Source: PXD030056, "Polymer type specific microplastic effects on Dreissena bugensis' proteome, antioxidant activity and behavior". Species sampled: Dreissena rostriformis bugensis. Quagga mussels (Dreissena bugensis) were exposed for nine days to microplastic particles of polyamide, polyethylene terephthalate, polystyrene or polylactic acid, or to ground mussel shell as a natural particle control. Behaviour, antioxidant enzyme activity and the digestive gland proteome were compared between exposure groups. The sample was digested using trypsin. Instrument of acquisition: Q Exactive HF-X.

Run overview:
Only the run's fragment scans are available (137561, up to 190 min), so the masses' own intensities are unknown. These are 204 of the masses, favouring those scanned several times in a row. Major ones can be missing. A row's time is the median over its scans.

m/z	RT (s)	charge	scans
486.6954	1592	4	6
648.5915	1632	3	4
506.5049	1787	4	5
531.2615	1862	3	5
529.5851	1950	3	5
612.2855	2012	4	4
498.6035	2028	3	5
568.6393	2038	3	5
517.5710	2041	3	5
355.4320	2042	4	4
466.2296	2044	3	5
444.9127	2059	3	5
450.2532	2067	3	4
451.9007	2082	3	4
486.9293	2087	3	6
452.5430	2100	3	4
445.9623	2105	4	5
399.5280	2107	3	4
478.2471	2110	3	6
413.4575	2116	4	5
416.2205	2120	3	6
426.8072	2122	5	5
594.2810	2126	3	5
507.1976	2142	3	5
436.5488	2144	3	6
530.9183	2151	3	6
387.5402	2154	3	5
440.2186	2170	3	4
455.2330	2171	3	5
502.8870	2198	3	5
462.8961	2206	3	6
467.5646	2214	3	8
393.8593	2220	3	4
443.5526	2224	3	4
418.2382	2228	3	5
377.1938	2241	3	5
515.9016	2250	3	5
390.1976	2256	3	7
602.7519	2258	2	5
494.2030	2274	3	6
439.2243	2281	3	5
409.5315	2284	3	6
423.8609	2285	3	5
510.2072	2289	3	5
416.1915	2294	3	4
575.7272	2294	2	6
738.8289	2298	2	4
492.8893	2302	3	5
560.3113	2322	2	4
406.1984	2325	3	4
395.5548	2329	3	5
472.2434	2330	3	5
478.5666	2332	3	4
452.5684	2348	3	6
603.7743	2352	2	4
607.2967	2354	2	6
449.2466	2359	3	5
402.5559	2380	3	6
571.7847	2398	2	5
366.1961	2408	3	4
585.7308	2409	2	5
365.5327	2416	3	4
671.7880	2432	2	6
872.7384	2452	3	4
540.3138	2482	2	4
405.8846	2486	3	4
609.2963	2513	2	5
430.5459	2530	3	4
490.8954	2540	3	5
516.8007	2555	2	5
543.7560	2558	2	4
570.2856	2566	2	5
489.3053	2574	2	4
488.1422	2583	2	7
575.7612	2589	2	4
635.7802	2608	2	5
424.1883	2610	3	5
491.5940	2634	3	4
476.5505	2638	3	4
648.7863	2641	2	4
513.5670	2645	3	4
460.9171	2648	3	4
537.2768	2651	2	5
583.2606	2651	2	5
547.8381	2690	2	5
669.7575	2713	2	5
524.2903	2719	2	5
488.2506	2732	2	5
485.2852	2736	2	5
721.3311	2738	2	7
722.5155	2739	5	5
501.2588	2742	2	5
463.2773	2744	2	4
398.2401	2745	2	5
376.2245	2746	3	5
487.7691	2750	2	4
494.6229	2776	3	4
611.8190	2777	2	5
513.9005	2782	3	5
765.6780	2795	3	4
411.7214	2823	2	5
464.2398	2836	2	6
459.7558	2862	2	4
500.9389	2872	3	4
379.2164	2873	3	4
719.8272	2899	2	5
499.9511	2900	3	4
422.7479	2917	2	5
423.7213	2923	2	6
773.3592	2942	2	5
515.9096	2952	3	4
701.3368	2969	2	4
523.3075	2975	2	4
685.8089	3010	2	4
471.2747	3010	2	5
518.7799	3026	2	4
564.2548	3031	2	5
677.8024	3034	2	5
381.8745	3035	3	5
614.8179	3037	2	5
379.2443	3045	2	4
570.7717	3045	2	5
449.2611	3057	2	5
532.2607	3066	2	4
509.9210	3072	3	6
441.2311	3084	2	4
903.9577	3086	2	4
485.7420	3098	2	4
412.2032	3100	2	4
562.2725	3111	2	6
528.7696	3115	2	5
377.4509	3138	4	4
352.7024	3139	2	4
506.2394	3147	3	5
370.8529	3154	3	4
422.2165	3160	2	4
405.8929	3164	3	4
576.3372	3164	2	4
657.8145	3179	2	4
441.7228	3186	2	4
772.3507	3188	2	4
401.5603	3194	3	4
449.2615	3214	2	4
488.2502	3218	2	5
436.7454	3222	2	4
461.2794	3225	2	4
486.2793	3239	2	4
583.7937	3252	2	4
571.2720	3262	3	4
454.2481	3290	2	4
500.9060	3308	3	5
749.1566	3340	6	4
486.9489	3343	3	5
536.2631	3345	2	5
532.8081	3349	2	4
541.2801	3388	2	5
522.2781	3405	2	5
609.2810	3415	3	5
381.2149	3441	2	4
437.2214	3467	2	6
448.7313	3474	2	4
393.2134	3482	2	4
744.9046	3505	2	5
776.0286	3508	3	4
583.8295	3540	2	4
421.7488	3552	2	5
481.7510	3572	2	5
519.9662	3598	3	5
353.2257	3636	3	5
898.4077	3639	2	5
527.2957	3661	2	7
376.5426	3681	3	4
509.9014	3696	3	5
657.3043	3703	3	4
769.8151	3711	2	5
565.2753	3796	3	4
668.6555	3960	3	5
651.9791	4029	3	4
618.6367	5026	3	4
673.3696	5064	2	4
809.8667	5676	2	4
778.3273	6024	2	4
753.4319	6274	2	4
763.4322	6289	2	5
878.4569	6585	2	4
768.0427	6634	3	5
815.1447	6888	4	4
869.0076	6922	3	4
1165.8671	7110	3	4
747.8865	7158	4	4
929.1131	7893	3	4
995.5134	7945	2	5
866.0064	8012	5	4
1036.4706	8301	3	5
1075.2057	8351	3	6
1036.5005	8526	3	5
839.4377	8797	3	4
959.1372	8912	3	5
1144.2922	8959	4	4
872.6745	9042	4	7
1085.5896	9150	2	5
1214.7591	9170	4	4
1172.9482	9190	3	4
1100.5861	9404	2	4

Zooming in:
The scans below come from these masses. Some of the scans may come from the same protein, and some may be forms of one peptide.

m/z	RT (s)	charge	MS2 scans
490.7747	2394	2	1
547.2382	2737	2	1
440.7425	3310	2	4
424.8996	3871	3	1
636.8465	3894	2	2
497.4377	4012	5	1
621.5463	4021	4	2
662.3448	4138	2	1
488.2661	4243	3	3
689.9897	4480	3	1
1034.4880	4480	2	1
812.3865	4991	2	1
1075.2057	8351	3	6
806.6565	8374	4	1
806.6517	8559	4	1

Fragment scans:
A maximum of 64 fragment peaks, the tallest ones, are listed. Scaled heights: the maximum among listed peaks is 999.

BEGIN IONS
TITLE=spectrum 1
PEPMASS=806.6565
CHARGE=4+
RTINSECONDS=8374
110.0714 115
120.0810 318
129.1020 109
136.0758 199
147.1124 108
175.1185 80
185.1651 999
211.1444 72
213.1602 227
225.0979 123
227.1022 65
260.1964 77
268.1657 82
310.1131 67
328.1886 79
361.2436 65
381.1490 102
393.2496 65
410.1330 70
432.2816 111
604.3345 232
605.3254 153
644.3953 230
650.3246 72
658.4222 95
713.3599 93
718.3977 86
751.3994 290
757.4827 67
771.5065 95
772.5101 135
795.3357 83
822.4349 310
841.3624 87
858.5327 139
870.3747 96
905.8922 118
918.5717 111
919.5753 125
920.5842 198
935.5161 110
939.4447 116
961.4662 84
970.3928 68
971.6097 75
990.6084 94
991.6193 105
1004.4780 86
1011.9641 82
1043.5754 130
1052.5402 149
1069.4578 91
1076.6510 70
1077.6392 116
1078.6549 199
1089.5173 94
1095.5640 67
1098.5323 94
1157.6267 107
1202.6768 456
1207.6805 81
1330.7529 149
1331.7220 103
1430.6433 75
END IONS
Candidate peptides:
1. VIDSGPNDHVFVN[+0.9840]FVDHGAPGIIAFGDATLK (favoured, 65%)
2. VIDSGPN[+0.9840]DHVFVNFVDHGAPGIIAFGDATLK (outside chance, 5%)
3. none of these (outside chance, 30%)
These differ only in where the modification sits.
Matched peaks (top candidate): 147.11 [y1]; 260.20 [y2]; 361.24 [y3]; 432.28 [y4]; 604.33 [y6]; 751.40 [y7]; 822.43 [y8]; 935.52 [y9]; 1202.68 [y12]; 1095.56 [y21^2]; 1004.48 [y29^3]; 213.16 [b2]; 328.19 [b3]; 129.10 [y1-H2O]; 185.17 [a2]; 268.17 [internal PGI]; 310.11 [internal DHG]; 381.15 [internal DHGA]; 110.07 [imm H]; 120.08 [imm F]

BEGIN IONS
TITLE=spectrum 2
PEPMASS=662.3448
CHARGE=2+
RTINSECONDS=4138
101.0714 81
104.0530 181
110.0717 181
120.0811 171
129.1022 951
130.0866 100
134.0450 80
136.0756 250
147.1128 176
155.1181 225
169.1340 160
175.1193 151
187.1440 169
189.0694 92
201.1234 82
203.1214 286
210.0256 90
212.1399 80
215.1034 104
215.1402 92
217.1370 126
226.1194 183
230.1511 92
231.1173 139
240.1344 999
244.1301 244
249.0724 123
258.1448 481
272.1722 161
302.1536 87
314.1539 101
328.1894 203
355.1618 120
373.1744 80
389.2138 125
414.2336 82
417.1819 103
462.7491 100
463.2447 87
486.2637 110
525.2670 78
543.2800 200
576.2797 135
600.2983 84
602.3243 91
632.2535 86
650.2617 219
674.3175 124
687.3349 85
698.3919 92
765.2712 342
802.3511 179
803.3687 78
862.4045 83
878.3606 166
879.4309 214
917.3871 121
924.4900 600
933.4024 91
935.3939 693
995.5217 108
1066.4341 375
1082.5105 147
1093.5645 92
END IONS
Candidate peptides:
1. VMTINYNVNQK (favoured, 75%)
2. none of these (outside chance, 25%)
Matched peaks: 147.11 [y1]; 389.21 [y3]; 602.32 [y5]; 879.43 [y7]; 1093.56 [y9]; 231.12 [b2]; 129.10 [y1-H2O]; 130.09 [y1-NH3]; 258.14 [y2-NH3]; 862.40 [y7-NH3]; 314.15 [b3-H2O]; 203.12 [a2]; 101.07 [imm Q]; 104.05 [imm M]; 136.08 [imm Y]

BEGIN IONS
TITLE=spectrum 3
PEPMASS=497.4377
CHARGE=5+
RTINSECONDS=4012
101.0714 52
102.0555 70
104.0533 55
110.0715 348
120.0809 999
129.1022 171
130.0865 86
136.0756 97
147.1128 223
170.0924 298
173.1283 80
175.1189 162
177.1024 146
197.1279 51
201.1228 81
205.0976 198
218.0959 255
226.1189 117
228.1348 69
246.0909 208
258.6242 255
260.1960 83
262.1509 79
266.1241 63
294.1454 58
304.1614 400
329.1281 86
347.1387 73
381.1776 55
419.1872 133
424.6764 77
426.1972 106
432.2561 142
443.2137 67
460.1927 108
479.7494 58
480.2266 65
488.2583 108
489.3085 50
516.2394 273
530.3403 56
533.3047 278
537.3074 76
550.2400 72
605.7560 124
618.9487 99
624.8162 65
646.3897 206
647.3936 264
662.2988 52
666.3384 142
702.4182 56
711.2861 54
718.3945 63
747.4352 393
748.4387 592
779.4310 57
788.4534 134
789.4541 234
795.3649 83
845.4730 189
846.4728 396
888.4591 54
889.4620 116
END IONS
Candidate peptides:
1. HQADVC[+57.0215]HAYQILHSHGIPDER (secure, 99%)
Matched peaks: 175.12 [y1]; 304.16 [y2]; 419.19 [y3]; 516.24 [y4]; 258.62 [y4^2]; 266.12 [b2]; 711.29 [b6]; 424.68 [b7^2]; 460.19 [b8^2]; 605.76 [b10^2]; 662.30 [b11^2]; 618.95 [b16^3]; 347.14 [b6-H2O^2]; 101.07 [imm Q]; 102.06 [imm E]; 110.07 [imm H]; 136.08 [imm Y]

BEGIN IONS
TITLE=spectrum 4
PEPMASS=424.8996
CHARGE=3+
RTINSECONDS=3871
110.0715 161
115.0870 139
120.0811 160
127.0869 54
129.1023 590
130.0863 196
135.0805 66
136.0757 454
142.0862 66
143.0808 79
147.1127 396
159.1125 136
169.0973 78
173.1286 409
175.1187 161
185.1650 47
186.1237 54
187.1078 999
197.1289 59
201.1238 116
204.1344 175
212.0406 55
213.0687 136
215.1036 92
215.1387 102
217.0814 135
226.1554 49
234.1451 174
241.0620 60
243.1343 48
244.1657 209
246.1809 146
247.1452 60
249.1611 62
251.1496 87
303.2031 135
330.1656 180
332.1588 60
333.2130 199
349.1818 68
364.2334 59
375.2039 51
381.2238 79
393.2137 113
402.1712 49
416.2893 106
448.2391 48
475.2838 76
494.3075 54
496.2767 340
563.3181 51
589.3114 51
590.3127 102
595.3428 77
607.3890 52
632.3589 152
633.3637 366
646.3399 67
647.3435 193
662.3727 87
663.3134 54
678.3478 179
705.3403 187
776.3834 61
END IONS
Candidate peptides:
1. KTYLGDVYSVK (secure, 99%)
Matched peaks: 147.11 [y1]; 246.18 [y2]; 333.21 [y3]; 496.28 [y4]; 595.34 [y5]; 393.21 [b3]; 563.32 [b5]; 678.35 [b6]; 129.10 [y1-H2O]; 130.09 [y1-NH3]; 375.20 [b3-H2O]; 136.08 [imm Y]

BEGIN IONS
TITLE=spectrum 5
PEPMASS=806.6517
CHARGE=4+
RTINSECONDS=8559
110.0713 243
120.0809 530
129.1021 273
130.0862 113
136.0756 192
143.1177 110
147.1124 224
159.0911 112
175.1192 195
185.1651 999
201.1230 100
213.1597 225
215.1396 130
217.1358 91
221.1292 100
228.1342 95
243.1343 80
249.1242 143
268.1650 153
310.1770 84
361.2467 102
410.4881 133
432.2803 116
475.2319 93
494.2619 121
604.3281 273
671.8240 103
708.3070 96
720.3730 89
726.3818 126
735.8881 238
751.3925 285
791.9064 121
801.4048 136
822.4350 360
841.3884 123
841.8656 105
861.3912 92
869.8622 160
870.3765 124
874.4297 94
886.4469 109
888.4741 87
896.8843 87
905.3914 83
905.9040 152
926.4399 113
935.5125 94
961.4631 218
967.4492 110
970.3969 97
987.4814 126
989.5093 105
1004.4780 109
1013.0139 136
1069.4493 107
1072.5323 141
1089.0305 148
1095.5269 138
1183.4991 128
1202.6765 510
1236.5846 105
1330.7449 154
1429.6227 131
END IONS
Candidate peptides:
1. VIDSGPNDHVFVN[+0.9840]FVDHGAPGIIAFGDATLK (uncertain, 45%)
2. VIDSGPN[+0.9840]DHVFVNFVDHGAPGIIAFGDATLK (outside chance, 35%)
3. VIDSGPNDHVFVNFVDHGAPGIIAFGDATLK at M+1 (outside chance, 10%)
Deamidation and a 13C precursor both add about 1 Da.
Matched peaks (top candidate): 147.11 [y1]; 361.25 [y3]; 432.28 [y4]; 604.33 [y6]; 751.39 [y7]; 822.44 [y8]; 935.51 [y9]; 1202.68 [y12]; 1330.74 [y14]; 791.91 [y16^2]; 1004.48 [y29^3]; 213.16 [b2]; 801.40 [b23^3]; 129.10 [y1-H2O]; 130.09 [y1-NH3]; 1013.01 [y20-H2O^2]; 310.18 [b3-H2O]; 967.45 [b18-NH3^2]; 185.17 [a2]; 215.14 [internal TL]; 268.17 [internal PGI]; 110.07 [imm H]; 120.08 [imm F]

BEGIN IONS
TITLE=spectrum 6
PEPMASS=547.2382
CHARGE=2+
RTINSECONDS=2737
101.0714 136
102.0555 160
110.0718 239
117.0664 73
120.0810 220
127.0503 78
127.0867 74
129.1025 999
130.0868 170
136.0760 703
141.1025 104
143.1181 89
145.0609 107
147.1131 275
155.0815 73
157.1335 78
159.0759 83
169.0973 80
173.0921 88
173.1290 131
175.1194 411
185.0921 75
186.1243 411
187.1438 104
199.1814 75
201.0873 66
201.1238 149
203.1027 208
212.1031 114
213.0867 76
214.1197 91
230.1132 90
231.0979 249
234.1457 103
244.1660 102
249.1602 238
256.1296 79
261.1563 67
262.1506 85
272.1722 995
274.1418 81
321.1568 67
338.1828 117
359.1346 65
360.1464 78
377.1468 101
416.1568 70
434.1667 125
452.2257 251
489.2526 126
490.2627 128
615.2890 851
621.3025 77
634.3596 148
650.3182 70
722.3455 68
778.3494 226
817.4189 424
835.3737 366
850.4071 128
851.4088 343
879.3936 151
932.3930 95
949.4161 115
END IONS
Candidate peptides:
1. GSNGYYNYR (secure, 99%)
Matched peaks: 175.12 [y1]; 338.18 [y2]; 452.23 [y3]; 615.29 [y4]; 778.35 [y5]; 835.37 [y6]; 949.42 [y7]; 145.06 [b2]; 321.16 [y2-NH3]; 932.39 [y7-NH3]; 127.05 [b2-H2O]; 117.07 [a2]; 136.08 [imm Y]

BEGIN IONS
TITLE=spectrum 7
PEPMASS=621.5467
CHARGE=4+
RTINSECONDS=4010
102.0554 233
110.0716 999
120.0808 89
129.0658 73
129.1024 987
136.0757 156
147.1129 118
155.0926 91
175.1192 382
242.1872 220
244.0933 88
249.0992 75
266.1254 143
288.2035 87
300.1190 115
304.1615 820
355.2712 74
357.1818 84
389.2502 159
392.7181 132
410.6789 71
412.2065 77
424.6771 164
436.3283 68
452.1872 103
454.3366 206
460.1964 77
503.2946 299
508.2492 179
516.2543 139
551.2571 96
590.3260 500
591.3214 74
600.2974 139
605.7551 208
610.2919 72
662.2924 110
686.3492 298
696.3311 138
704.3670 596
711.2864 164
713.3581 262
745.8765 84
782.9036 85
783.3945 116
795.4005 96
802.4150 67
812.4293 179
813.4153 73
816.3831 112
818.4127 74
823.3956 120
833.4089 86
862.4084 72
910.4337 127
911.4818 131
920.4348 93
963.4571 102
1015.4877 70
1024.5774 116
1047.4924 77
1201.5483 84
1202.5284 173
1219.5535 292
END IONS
Same neutral mass as scan 3, in a different charge state and at about the same time. Recurring here: that scan's b2, b6, b7^2, b8^2, b10^2, b11^2, y1 and y2.
Candidate peptides:
1. HQADVC[+57.0215]HAYQILHSHGIPDER (secure, 99%)
Matched peaks: 175.12 [y1]; 304.16 [y2]; 686.35 [y6]; 823.40 [y7]; 412.21 [y7^2]; 910.43 [y8]; 1047.49 [y9]; 782.90 [y13^2]; 818.41 [y14^2]; 266.13 [b2]; 452.19 [b4]; 551.26 [b5]; 711.29 [b6]; 424.68 [b7^2]; 460.20 [b8^2]; 605.76 [b10^2]; 662.29 [b11^2]; 249.10 [b2-NH3]; 102.06 [imm E]; 110.07 [imm H]; 136.08 [imm Y]
Probable second peptide in the scan: IKNENNVVIKIPSDSENSNTIR, 4+, precursor 621.83. Ions: 242.19 [b2]; 288.20 [y2]; 389.25 [y3]; 503.29 [y4]; 590.33 [y5]; 704.37 [y6]; 713.36 [b6]; 812.43 [b7]; 833.41 [y7]; 1024.58 [b9]; 1219.55 [y11]

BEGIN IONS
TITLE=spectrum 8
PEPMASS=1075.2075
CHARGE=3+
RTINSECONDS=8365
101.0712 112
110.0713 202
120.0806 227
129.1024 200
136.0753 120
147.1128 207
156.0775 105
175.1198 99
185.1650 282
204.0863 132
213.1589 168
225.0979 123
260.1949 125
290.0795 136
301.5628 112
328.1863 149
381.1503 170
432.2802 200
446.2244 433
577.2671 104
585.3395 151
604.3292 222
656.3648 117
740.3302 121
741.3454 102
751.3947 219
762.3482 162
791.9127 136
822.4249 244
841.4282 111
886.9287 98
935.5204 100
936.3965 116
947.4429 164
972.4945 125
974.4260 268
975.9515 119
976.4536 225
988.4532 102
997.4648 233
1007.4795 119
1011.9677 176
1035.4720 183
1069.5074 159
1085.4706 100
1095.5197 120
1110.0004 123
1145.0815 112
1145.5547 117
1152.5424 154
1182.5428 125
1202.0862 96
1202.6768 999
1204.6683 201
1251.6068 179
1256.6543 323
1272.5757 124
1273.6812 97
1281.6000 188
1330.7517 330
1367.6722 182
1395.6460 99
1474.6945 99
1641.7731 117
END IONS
Candidate peptides:
1. VIDSGPN[+0.9840]DHVFVNFVDHGAPGIIAFGDATLK (probable, 90%)
Matched peaks: 147.11 [y1]; 260.19 [y2]; 432.28 [y4]; 604.33 [y6]; 751.39 [y7]; 822.42 [y8]; 935.52 [y9]; 1202.68 [y12]; 1330.75 [y14]; 791.91 [y16^2]; 213.16 [b2]; 328.19 [b3]; 936.40 [b9]; 1035.47 [b10]; 1182.54 [b11]; 1281.60 [b12]; 1395.65 [b13]; 1641.77 [b15]; 947.44 [b17^2]; 975.95 [b18^2]; 129.10 [y1-H2O]; 1367.67 [y26-H2O^2]; 185.17 [a2]; 1007.48 [a10]; 381.15 [internal DHGA]; 110.07 [imm H]; 120.08 [imm F]; 976.45 [b18^2 iso1]

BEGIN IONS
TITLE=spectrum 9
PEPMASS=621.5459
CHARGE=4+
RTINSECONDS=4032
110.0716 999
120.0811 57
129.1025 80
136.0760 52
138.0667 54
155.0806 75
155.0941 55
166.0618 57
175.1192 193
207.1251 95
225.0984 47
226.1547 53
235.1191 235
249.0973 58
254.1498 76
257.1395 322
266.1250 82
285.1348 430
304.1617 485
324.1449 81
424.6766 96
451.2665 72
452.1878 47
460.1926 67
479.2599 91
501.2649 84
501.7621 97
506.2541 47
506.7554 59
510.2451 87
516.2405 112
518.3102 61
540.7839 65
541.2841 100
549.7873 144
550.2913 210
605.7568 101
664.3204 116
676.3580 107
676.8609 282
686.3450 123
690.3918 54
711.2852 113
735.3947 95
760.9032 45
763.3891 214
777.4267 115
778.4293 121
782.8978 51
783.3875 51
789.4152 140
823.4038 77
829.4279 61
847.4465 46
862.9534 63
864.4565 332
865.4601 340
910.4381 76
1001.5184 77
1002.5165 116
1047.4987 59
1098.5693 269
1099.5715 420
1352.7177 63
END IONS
Same neutral mass as scan 3, in a different charge state and at about the same time. The peaks in common include scan 3's b2, b6, b7^2, b8^2, b10^2, y1, y2 and y4.
Candidate peptides:
1. HQADVC[+57.0215]HAYQILHSHGIPDER (secure, 99%)
Matched peaks: 175.12 [y1]; 304.16 [y2]; 516.24 [y4]; 686.35 [y6]; 823.40 [y7]; 910.44 [y8]; 1047.50 [y9]; 782.90 [y13^2]; 266.13 [b2]; 452.19 [b4]; 711.29 [b6]; 424.68 [b7^2]; 460.19 [b8^2]; 605.76 [b10^2]; 249.10 [b2-NH3]; 451.27 [internal ILHS]; 110.07 [imm H]; 136.08 [imm Y]

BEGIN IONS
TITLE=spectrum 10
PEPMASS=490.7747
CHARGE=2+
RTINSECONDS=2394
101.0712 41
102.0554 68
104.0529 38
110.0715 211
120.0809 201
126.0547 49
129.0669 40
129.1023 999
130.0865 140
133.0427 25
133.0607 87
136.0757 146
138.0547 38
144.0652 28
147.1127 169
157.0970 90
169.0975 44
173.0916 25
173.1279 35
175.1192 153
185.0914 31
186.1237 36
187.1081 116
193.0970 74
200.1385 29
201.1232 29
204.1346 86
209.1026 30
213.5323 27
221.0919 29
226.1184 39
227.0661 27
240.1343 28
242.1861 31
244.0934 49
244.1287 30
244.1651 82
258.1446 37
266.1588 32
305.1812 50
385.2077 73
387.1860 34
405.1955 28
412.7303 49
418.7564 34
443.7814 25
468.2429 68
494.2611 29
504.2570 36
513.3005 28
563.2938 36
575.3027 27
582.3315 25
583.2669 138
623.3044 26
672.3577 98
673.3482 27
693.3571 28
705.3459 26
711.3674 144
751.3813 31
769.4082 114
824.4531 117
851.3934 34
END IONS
Candidate peptides:
1. GVLKDYTGK (secure, 99%)
Matched peaks: 147.11 [y1]; 204.13 [y2]; 305.18 [y3]; 468.24 [y4]; 583.27 [y5]; 711.37 [y6]; 824.45 [y7]; 412.73 [y7^2]; 157.10 [b2]; 513.30 [b5]; 130.09 [y1-NH3]; 186.12 [y2-H2O]; 187.11 [y2-NH3]; 693.36 [y6-H2O]; 129.10 [a2]; 242.19 [a3]; 244.13 [internal KD]; 136.08 [imm Y]

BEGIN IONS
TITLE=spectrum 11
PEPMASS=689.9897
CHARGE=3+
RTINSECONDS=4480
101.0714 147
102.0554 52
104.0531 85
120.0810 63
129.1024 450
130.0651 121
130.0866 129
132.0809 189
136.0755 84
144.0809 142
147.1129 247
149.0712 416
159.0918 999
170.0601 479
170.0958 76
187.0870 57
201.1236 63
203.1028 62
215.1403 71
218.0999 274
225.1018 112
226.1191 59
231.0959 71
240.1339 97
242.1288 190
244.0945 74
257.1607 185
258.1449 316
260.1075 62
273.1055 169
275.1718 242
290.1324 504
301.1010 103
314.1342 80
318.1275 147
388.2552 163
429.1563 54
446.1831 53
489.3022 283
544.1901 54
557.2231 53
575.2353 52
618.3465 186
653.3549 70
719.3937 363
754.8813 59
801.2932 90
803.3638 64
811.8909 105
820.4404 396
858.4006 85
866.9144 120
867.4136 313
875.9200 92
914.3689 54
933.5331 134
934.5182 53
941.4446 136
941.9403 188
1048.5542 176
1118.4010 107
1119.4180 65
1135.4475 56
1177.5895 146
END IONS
Candidate peptides:
1. WMQDSDKEDLTTETLQK (secure, 99%)
Matched peaks: 147.11 [y1]; 275.17 [y2]; 388.26 [y3]; 489.30 [y4]; 618.35 [y5]; 719.39 [y6]; 820.44 [y7]; 933.53 [y8]; 1048.55 [y9]; 1177.59 [y10]; 653.35 [y11^2]; 811.89 [y14^2]; 875.92 [y15^2]; 941.44 [y16^2]; 318.13 [b2]; 446.18 [b3]; 1135.45 [b9]; 129.10 [y1-H2O]; 130.09 [y1-NH3]; 257.16 [y2-H2O]; 258.14 [y2-NH3]; 866.91 [y15-H2O^2]; 867.41 [y15-NH3^2]; 429.16 [b3-NH3]; 544.19 [b4-NH3]; 1118.40 [b9-NH3]; 290.13 [a2]; 203.10 [internal TT]; 215.14 [internal LT]; 231.10 [internal TE]; 244.09 [internal QD]; 260.11 [internal MQ]; 101.07 [imm Q]; 102.06 [imm E]; 104.05 [imm M]; 159.09 [imm W]; 941.94 [y16^2 iso1]

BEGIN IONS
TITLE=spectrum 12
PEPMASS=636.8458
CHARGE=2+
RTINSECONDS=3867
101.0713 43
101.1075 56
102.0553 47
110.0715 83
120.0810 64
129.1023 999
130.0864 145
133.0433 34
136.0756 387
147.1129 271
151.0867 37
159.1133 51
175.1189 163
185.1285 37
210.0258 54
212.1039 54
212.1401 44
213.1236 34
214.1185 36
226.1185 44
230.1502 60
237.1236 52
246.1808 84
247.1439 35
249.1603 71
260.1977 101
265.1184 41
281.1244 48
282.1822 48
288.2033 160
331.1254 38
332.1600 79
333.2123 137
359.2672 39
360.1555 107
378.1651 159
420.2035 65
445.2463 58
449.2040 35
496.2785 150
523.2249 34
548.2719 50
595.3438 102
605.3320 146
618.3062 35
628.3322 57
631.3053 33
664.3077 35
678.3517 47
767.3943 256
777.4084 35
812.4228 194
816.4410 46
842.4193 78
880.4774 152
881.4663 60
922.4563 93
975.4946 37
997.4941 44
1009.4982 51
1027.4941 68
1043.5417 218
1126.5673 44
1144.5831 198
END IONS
The same neutral mass as scan 4, at another charge and at about the same time. The peaks in common include scan 4's b6, y1, y2, y3, y4 and y5.
Candidate peptides:
1. KTYLGDVYSVK (secure, 99%)
Matched peaks: 147.11 [y1]; 246.18 [y2]; 333.21 [y3]; 496.28 [y4]; 595.34 [y5]; 767.39 [y7]; 880.48 [y8]; 1043.54 [y9]; 1144.58 [y10]; 230.15 [b2]; 678.35 [b6]; 777.41 [b7]; 1027.49 [b9]; 1126.57 [b10]; 129.10 [y1-H2O]; 130.09 [y1-NH3]; 212.14 [b2-H2O]; 213.12 [b2-NH3]; 922.46 [b8-H2O]; 1009.50 [b9-H2O]; 101.11 [a1]; 628.33 [p-NH3^2]; 237.12 [internal TY-CO]; 265.12 [internal TY]; 378.17 [internal DVY]; 449.20 [internal YLGD]; 136.08 [imm Y]

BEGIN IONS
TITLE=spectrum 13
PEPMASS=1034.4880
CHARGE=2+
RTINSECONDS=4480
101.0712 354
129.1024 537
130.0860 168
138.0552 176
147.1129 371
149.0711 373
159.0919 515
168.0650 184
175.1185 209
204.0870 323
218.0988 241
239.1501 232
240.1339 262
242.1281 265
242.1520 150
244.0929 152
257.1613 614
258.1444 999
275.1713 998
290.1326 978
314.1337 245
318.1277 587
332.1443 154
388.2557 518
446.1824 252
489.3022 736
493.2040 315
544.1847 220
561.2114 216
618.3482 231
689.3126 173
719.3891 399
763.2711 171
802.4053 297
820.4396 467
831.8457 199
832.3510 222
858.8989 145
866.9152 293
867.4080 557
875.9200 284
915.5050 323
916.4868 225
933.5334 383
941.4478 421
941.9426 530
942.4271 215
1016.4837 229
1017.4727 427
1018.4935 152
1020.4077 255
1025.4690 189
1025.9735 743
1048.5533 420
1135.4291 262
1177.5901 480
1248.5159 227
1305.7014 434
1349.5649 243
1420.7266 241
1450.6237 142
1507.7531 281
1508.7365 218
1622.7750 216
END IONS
Same neutral mass as scan 11, in a different charge state and at about the same time. Shared peaks include that scan's y5, y6, y7, y8, y9, y10, y15^2 and y16^2.
Candidate peptides:
1. WMQDSDKEDLTTETLQK (probable, 90%)
Matched peaks: 147.11 [y1]; 275.17 [y2]; 388.26 [y3]; 489.30 [y4]; 618.35 [y5]; 719.39 [y6]; 820.44 [y7]; 933.53 [y8]; 1048.55 [y9]; 1177.59 [y10]; 1305.70 [y11]; 1420.73 [y12]; 1507.75 [y13]; 1622.78 [y14]; 875.92 [y15^2]; 941.45 [y16^2]; 318.13 [b2]; 446.18 [b3]; 561.21 [b4]; 763.27 [b6]; 1020.41 [b8]; 1135.43 [b9]; 1248.52 [b10]; 1349.56 [b11]; 1450.62 [b12]; 129.10 [y1-H2O]; 130.09 [y1-NH3]; 257.16 [y2-H2O]; 258.14 [y2-NH3]; 915.51 [y8-H2O]; 916.49 [y8-NH3]; 866.92 [y15-H2O^2]; 867.41 [y15-NH3^2]; 544.18 [b4-NH3]; 831.85 [b14-H2O^2]; 832.35 [b14-NH3^2]; 290.13 [a2]; 1025.47 [p-H2O^2]; 1025.97 [p-NH3^2]; 242.15 [internal LQ]; 244.09 [internal QD]; 314.13 [internal TTE-H2O]; 332.14 [internal TTE]; 101.07 [imm Q]; 159.09 [imm W]; 941.94 [y16^2 iso1]

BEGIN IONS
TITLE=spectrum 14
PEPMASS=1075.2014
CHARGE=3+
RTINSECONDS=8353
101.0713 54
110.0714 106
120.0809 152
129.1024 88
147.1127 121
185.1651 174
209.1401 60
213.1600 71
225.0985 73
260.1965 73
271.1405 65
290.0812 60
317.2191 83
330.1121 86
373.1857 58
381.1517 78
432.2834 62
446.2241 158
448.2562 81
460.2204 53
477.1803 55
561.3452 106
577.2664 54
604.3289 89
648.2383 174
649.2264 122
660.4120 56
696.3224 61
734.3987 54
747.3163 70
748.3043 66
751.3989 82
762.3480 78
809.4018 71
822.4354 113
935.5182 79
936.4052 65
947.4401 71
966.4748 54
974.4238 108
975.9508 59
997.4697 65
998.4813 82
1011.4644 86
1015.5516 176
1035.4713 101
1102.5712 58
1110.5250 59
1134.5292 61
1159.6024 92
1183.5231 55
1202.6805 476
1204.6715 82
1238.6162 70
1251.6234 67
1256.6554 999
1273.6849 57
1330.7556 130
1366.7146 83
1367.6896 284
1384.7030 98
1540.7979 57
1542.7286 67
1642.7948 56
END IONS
Same precursor as scan 8 and at about the same time. The peaks in common include scan 8's y1, y2, y4, y6, y7, y8, y9 and y12.
Candidate peptides:
1. VIDSGPN[+0.9840]DHVFVNFVDHGAPGIIAFGDATLK (probable, 90%)
Matched peaks: 147.11 [y1]; 260.20 [y2]; 432.28 [y4]; 604.33 [y6]; 751.40 [y7]; 822.44 [y8]; 935.52 [y9]; 1202.68 [y12]; 734.40 [y15^2]; 213.16 [b2]; 936.41 [b9]; 1035.47 [b10]; 1542.73 [b14]; 947.44 [b17^2]; 975.95 [b18^2]; 1011.46 [b19^2]; 129.10 [y1-H2O]; 1367.69 [y26-H2O^2]; 185.17 [a2]; 381.15 [internal DHGA]; 110.07 [imm H]; 120.08 [imm F]

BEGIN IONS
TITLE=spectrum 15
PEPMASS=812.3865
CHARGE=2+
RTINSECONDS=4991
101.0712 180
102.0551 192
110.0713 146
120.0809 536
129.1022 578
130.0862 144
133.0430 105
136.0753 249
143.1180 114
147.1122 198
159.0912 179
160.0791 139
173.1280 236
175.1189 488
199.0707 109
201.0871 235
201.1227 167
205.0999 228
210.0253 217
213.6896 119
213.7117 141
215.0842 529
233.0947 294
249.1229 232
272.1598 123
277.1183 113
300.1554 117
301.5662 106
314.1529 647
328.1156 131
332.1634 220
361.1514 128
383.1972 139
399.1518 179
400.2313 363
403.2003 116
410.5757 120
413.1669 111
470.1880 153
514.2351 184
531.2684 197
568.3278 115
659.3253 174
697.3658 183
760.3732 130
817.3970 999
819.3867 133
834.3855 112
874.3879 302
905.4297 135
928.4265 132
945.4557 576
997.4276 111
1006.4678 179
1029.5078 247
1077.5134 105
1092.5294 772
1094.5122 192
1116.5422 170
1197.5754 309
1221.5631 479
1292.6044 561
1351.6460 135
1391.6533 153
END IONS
Candidate peptides:
1. MTVAEFQGTQMGPAR (secure, 99%)
Matched peaks: 175.12 [y1]; 400.23 [y4]; 531.27 [y5]; 659.33 [y6]; 760.37 [y7]; 817.40 [y8]; 945.46 [y9]; 1092.53 [y10]; 1221.56 [y11]; 1292.60 [y12]; 233.09 [b2]; 332.16 [b3]; 403.20 [b4]; 928.43 [y9-NH3]; 215.08 [b2-H2O]; 314.15 [b3-H2O]; 514.24 [b5-H2O]; 205.10 [a2]; 173.13 [internal TV-CO]; 201.09 [internal AE]; 201.12 [internal TV]; 249.12 [internal EF-CO]; 272.16 [internal TVA]; 277.12 [internal EF]; 300.16 [internal VAE]; 361.15 [internal TQM]; 101.07 [imm Q]; 102.06 [imm E]; 120.08 [imm F]

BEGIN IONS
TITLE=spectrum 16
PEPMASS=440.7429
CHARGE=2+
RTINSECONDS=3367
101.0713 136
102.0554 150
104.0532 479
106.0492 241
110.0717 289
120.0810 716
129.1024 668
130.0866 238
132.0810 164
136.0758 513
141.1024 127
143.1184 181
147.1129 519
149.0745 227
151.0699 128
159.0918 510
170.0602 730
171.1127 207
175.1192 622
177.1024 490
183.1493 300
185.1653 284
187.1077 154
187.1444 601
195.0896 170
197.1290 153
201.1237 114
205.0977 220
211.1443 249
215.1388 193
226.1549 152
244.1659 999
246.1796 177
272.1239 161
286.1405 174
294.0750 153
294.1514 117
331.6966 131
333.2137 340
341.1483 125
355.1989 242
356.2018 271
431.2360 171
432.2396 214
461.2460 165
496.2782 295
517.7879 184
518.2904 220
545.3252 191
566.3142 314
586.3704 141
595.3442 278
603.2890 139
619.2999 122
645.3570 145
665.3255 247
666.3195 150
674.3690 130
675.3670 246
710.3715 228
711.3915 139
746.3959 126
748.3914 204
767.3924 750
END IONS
Compared with scan 4, the neutral mass is about 392.21 Da lighter. Shared peaks include scan 4's y1, y2, y3, y4 and y5. Moved by the same mass: scan 4's b5 to 171.11 (b2 here), b6 to 286.14 (b3 here).
Candidate peptides:
1. LGDVYSVK (secure, 99%)
Matched peaks: 147.11 [y1]; 246.18 [y2]; 333.21 [y3]; 496.28 [y4]; 595.34 [y5]; 710.37 [y6]; 767.39 [y7]; 171.11 [b2]; 286.14 [b3]; 129.10 [y1-H2O]; 130.09 [y1-NH3]; 143.12 [a2]; 272.12 [internal GDV]; 136.08 [imm Y]

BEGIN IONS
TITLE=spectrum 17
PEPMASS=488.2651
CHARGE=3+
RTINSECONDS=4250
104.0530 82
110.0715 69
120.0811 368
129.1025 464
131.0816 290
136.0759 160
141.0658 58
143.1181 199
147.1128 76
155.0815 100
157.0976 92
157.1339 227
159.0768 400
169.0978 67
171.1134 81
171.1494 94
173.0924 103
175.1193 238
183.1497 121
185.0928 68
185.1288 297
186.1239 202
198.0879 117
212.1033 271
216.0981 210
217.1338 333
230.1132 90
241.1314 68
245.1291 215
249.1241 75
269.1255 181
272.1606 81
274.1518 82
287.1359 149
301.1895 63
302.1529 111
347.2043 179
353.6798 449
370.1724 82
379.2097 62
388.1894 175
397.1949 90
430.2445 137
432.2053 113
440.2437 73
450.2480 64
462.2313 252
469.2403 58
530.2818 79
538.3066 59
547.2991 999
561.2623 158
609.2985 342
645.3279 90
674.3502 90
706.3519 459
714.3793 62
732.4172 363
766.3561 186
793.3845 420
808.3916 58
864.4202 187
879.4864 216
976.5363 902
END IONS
Candidate peptides: unknown

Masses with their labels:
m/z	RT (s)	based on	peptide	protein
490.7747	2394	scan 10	GVLKDYTGK	Hemoglobinase (A0A9D4QWF3) (or a close relative)
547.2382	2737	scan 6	GSNGYYNYR	Hemoglobinase (A0A9D4QWF3) (or a close relative)
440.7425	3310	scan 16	LGDVYSVK	Hemoglobinase (A0A9D4QWF3) (or a close relative)
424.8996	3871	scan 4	KTYLGDVYSVK	Hemoglobinase (A0A9D4QWF3) (or a close relative)
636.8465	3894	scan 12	KTYLGDVYSVK	Hemoglobinase (A0A9D4QWF3) (or a close relative)
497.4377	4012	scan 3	HQADVC[+57.0215]HAYQILHSHGIPDER	Hemoglobinase (A0A9D4QWF3) (or a close relative)
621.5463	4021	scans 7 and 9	HQADVC[+57.0215]HAYQILHSHGIPDER	Hemoglobinase (A0A9D4QWF3) (or a close relative)
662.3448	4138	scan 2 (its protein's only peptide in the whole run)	VMTINYNVNQK (uncertain)	Small ribosomal subunit protein mS25 (A0A9D4GIJ8), if the peptide is right (rests on one peptide)
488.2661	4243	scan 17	unknown	-
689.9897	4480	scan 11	WMQDSDKEDLTTETLQK	Hemoglobinase (A0A9D4QWF3) (or a close relative)
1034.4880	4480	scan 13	WMQDSDKEDLTTETLQK	Hemoglobinase (A0A9D4QWF3) (or a close relative)
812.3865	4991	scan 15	MTVAEFQGTQMGPAR	Hemoglobinase (A0A9D4QWF3) (or a close relative)
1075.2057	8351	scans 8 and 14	VIDSGPN[+0.9840]DHVFVNFVDHGAPGIIAFGDATLK	Hemoglobinase (A0A9D4QWF3) (or a close relative)
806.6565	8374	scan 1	VIDSGPNDHVFVN[+0.9840]FVDHGAPGIIAFGDATLK (uncertain)	Hemoglobinase (A0A9D4QWF3) (or a close relative), if the peptide is right
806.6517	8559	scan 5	VIDSGPNDHVFVN[+0.9840]FVDHGAPGIIAFGDATLK (uncertain)	Hemoglobinase (A0A9D4QWF3) (or a close relative)

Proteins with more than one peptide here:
- Scans 3, 4, 5, 6, 7, 8, 9, 10, 11, 12, 13, 14, 15 and 16: 8 peptides of Hemoglobinase (DPMN_087497, A0A9D4QWF3, Dreissena polymorpha). These scans cover residues 40-69, 102-110, 133-163, 228-255 and 280-294 of its 437 residues. Scan 1 may belong here too.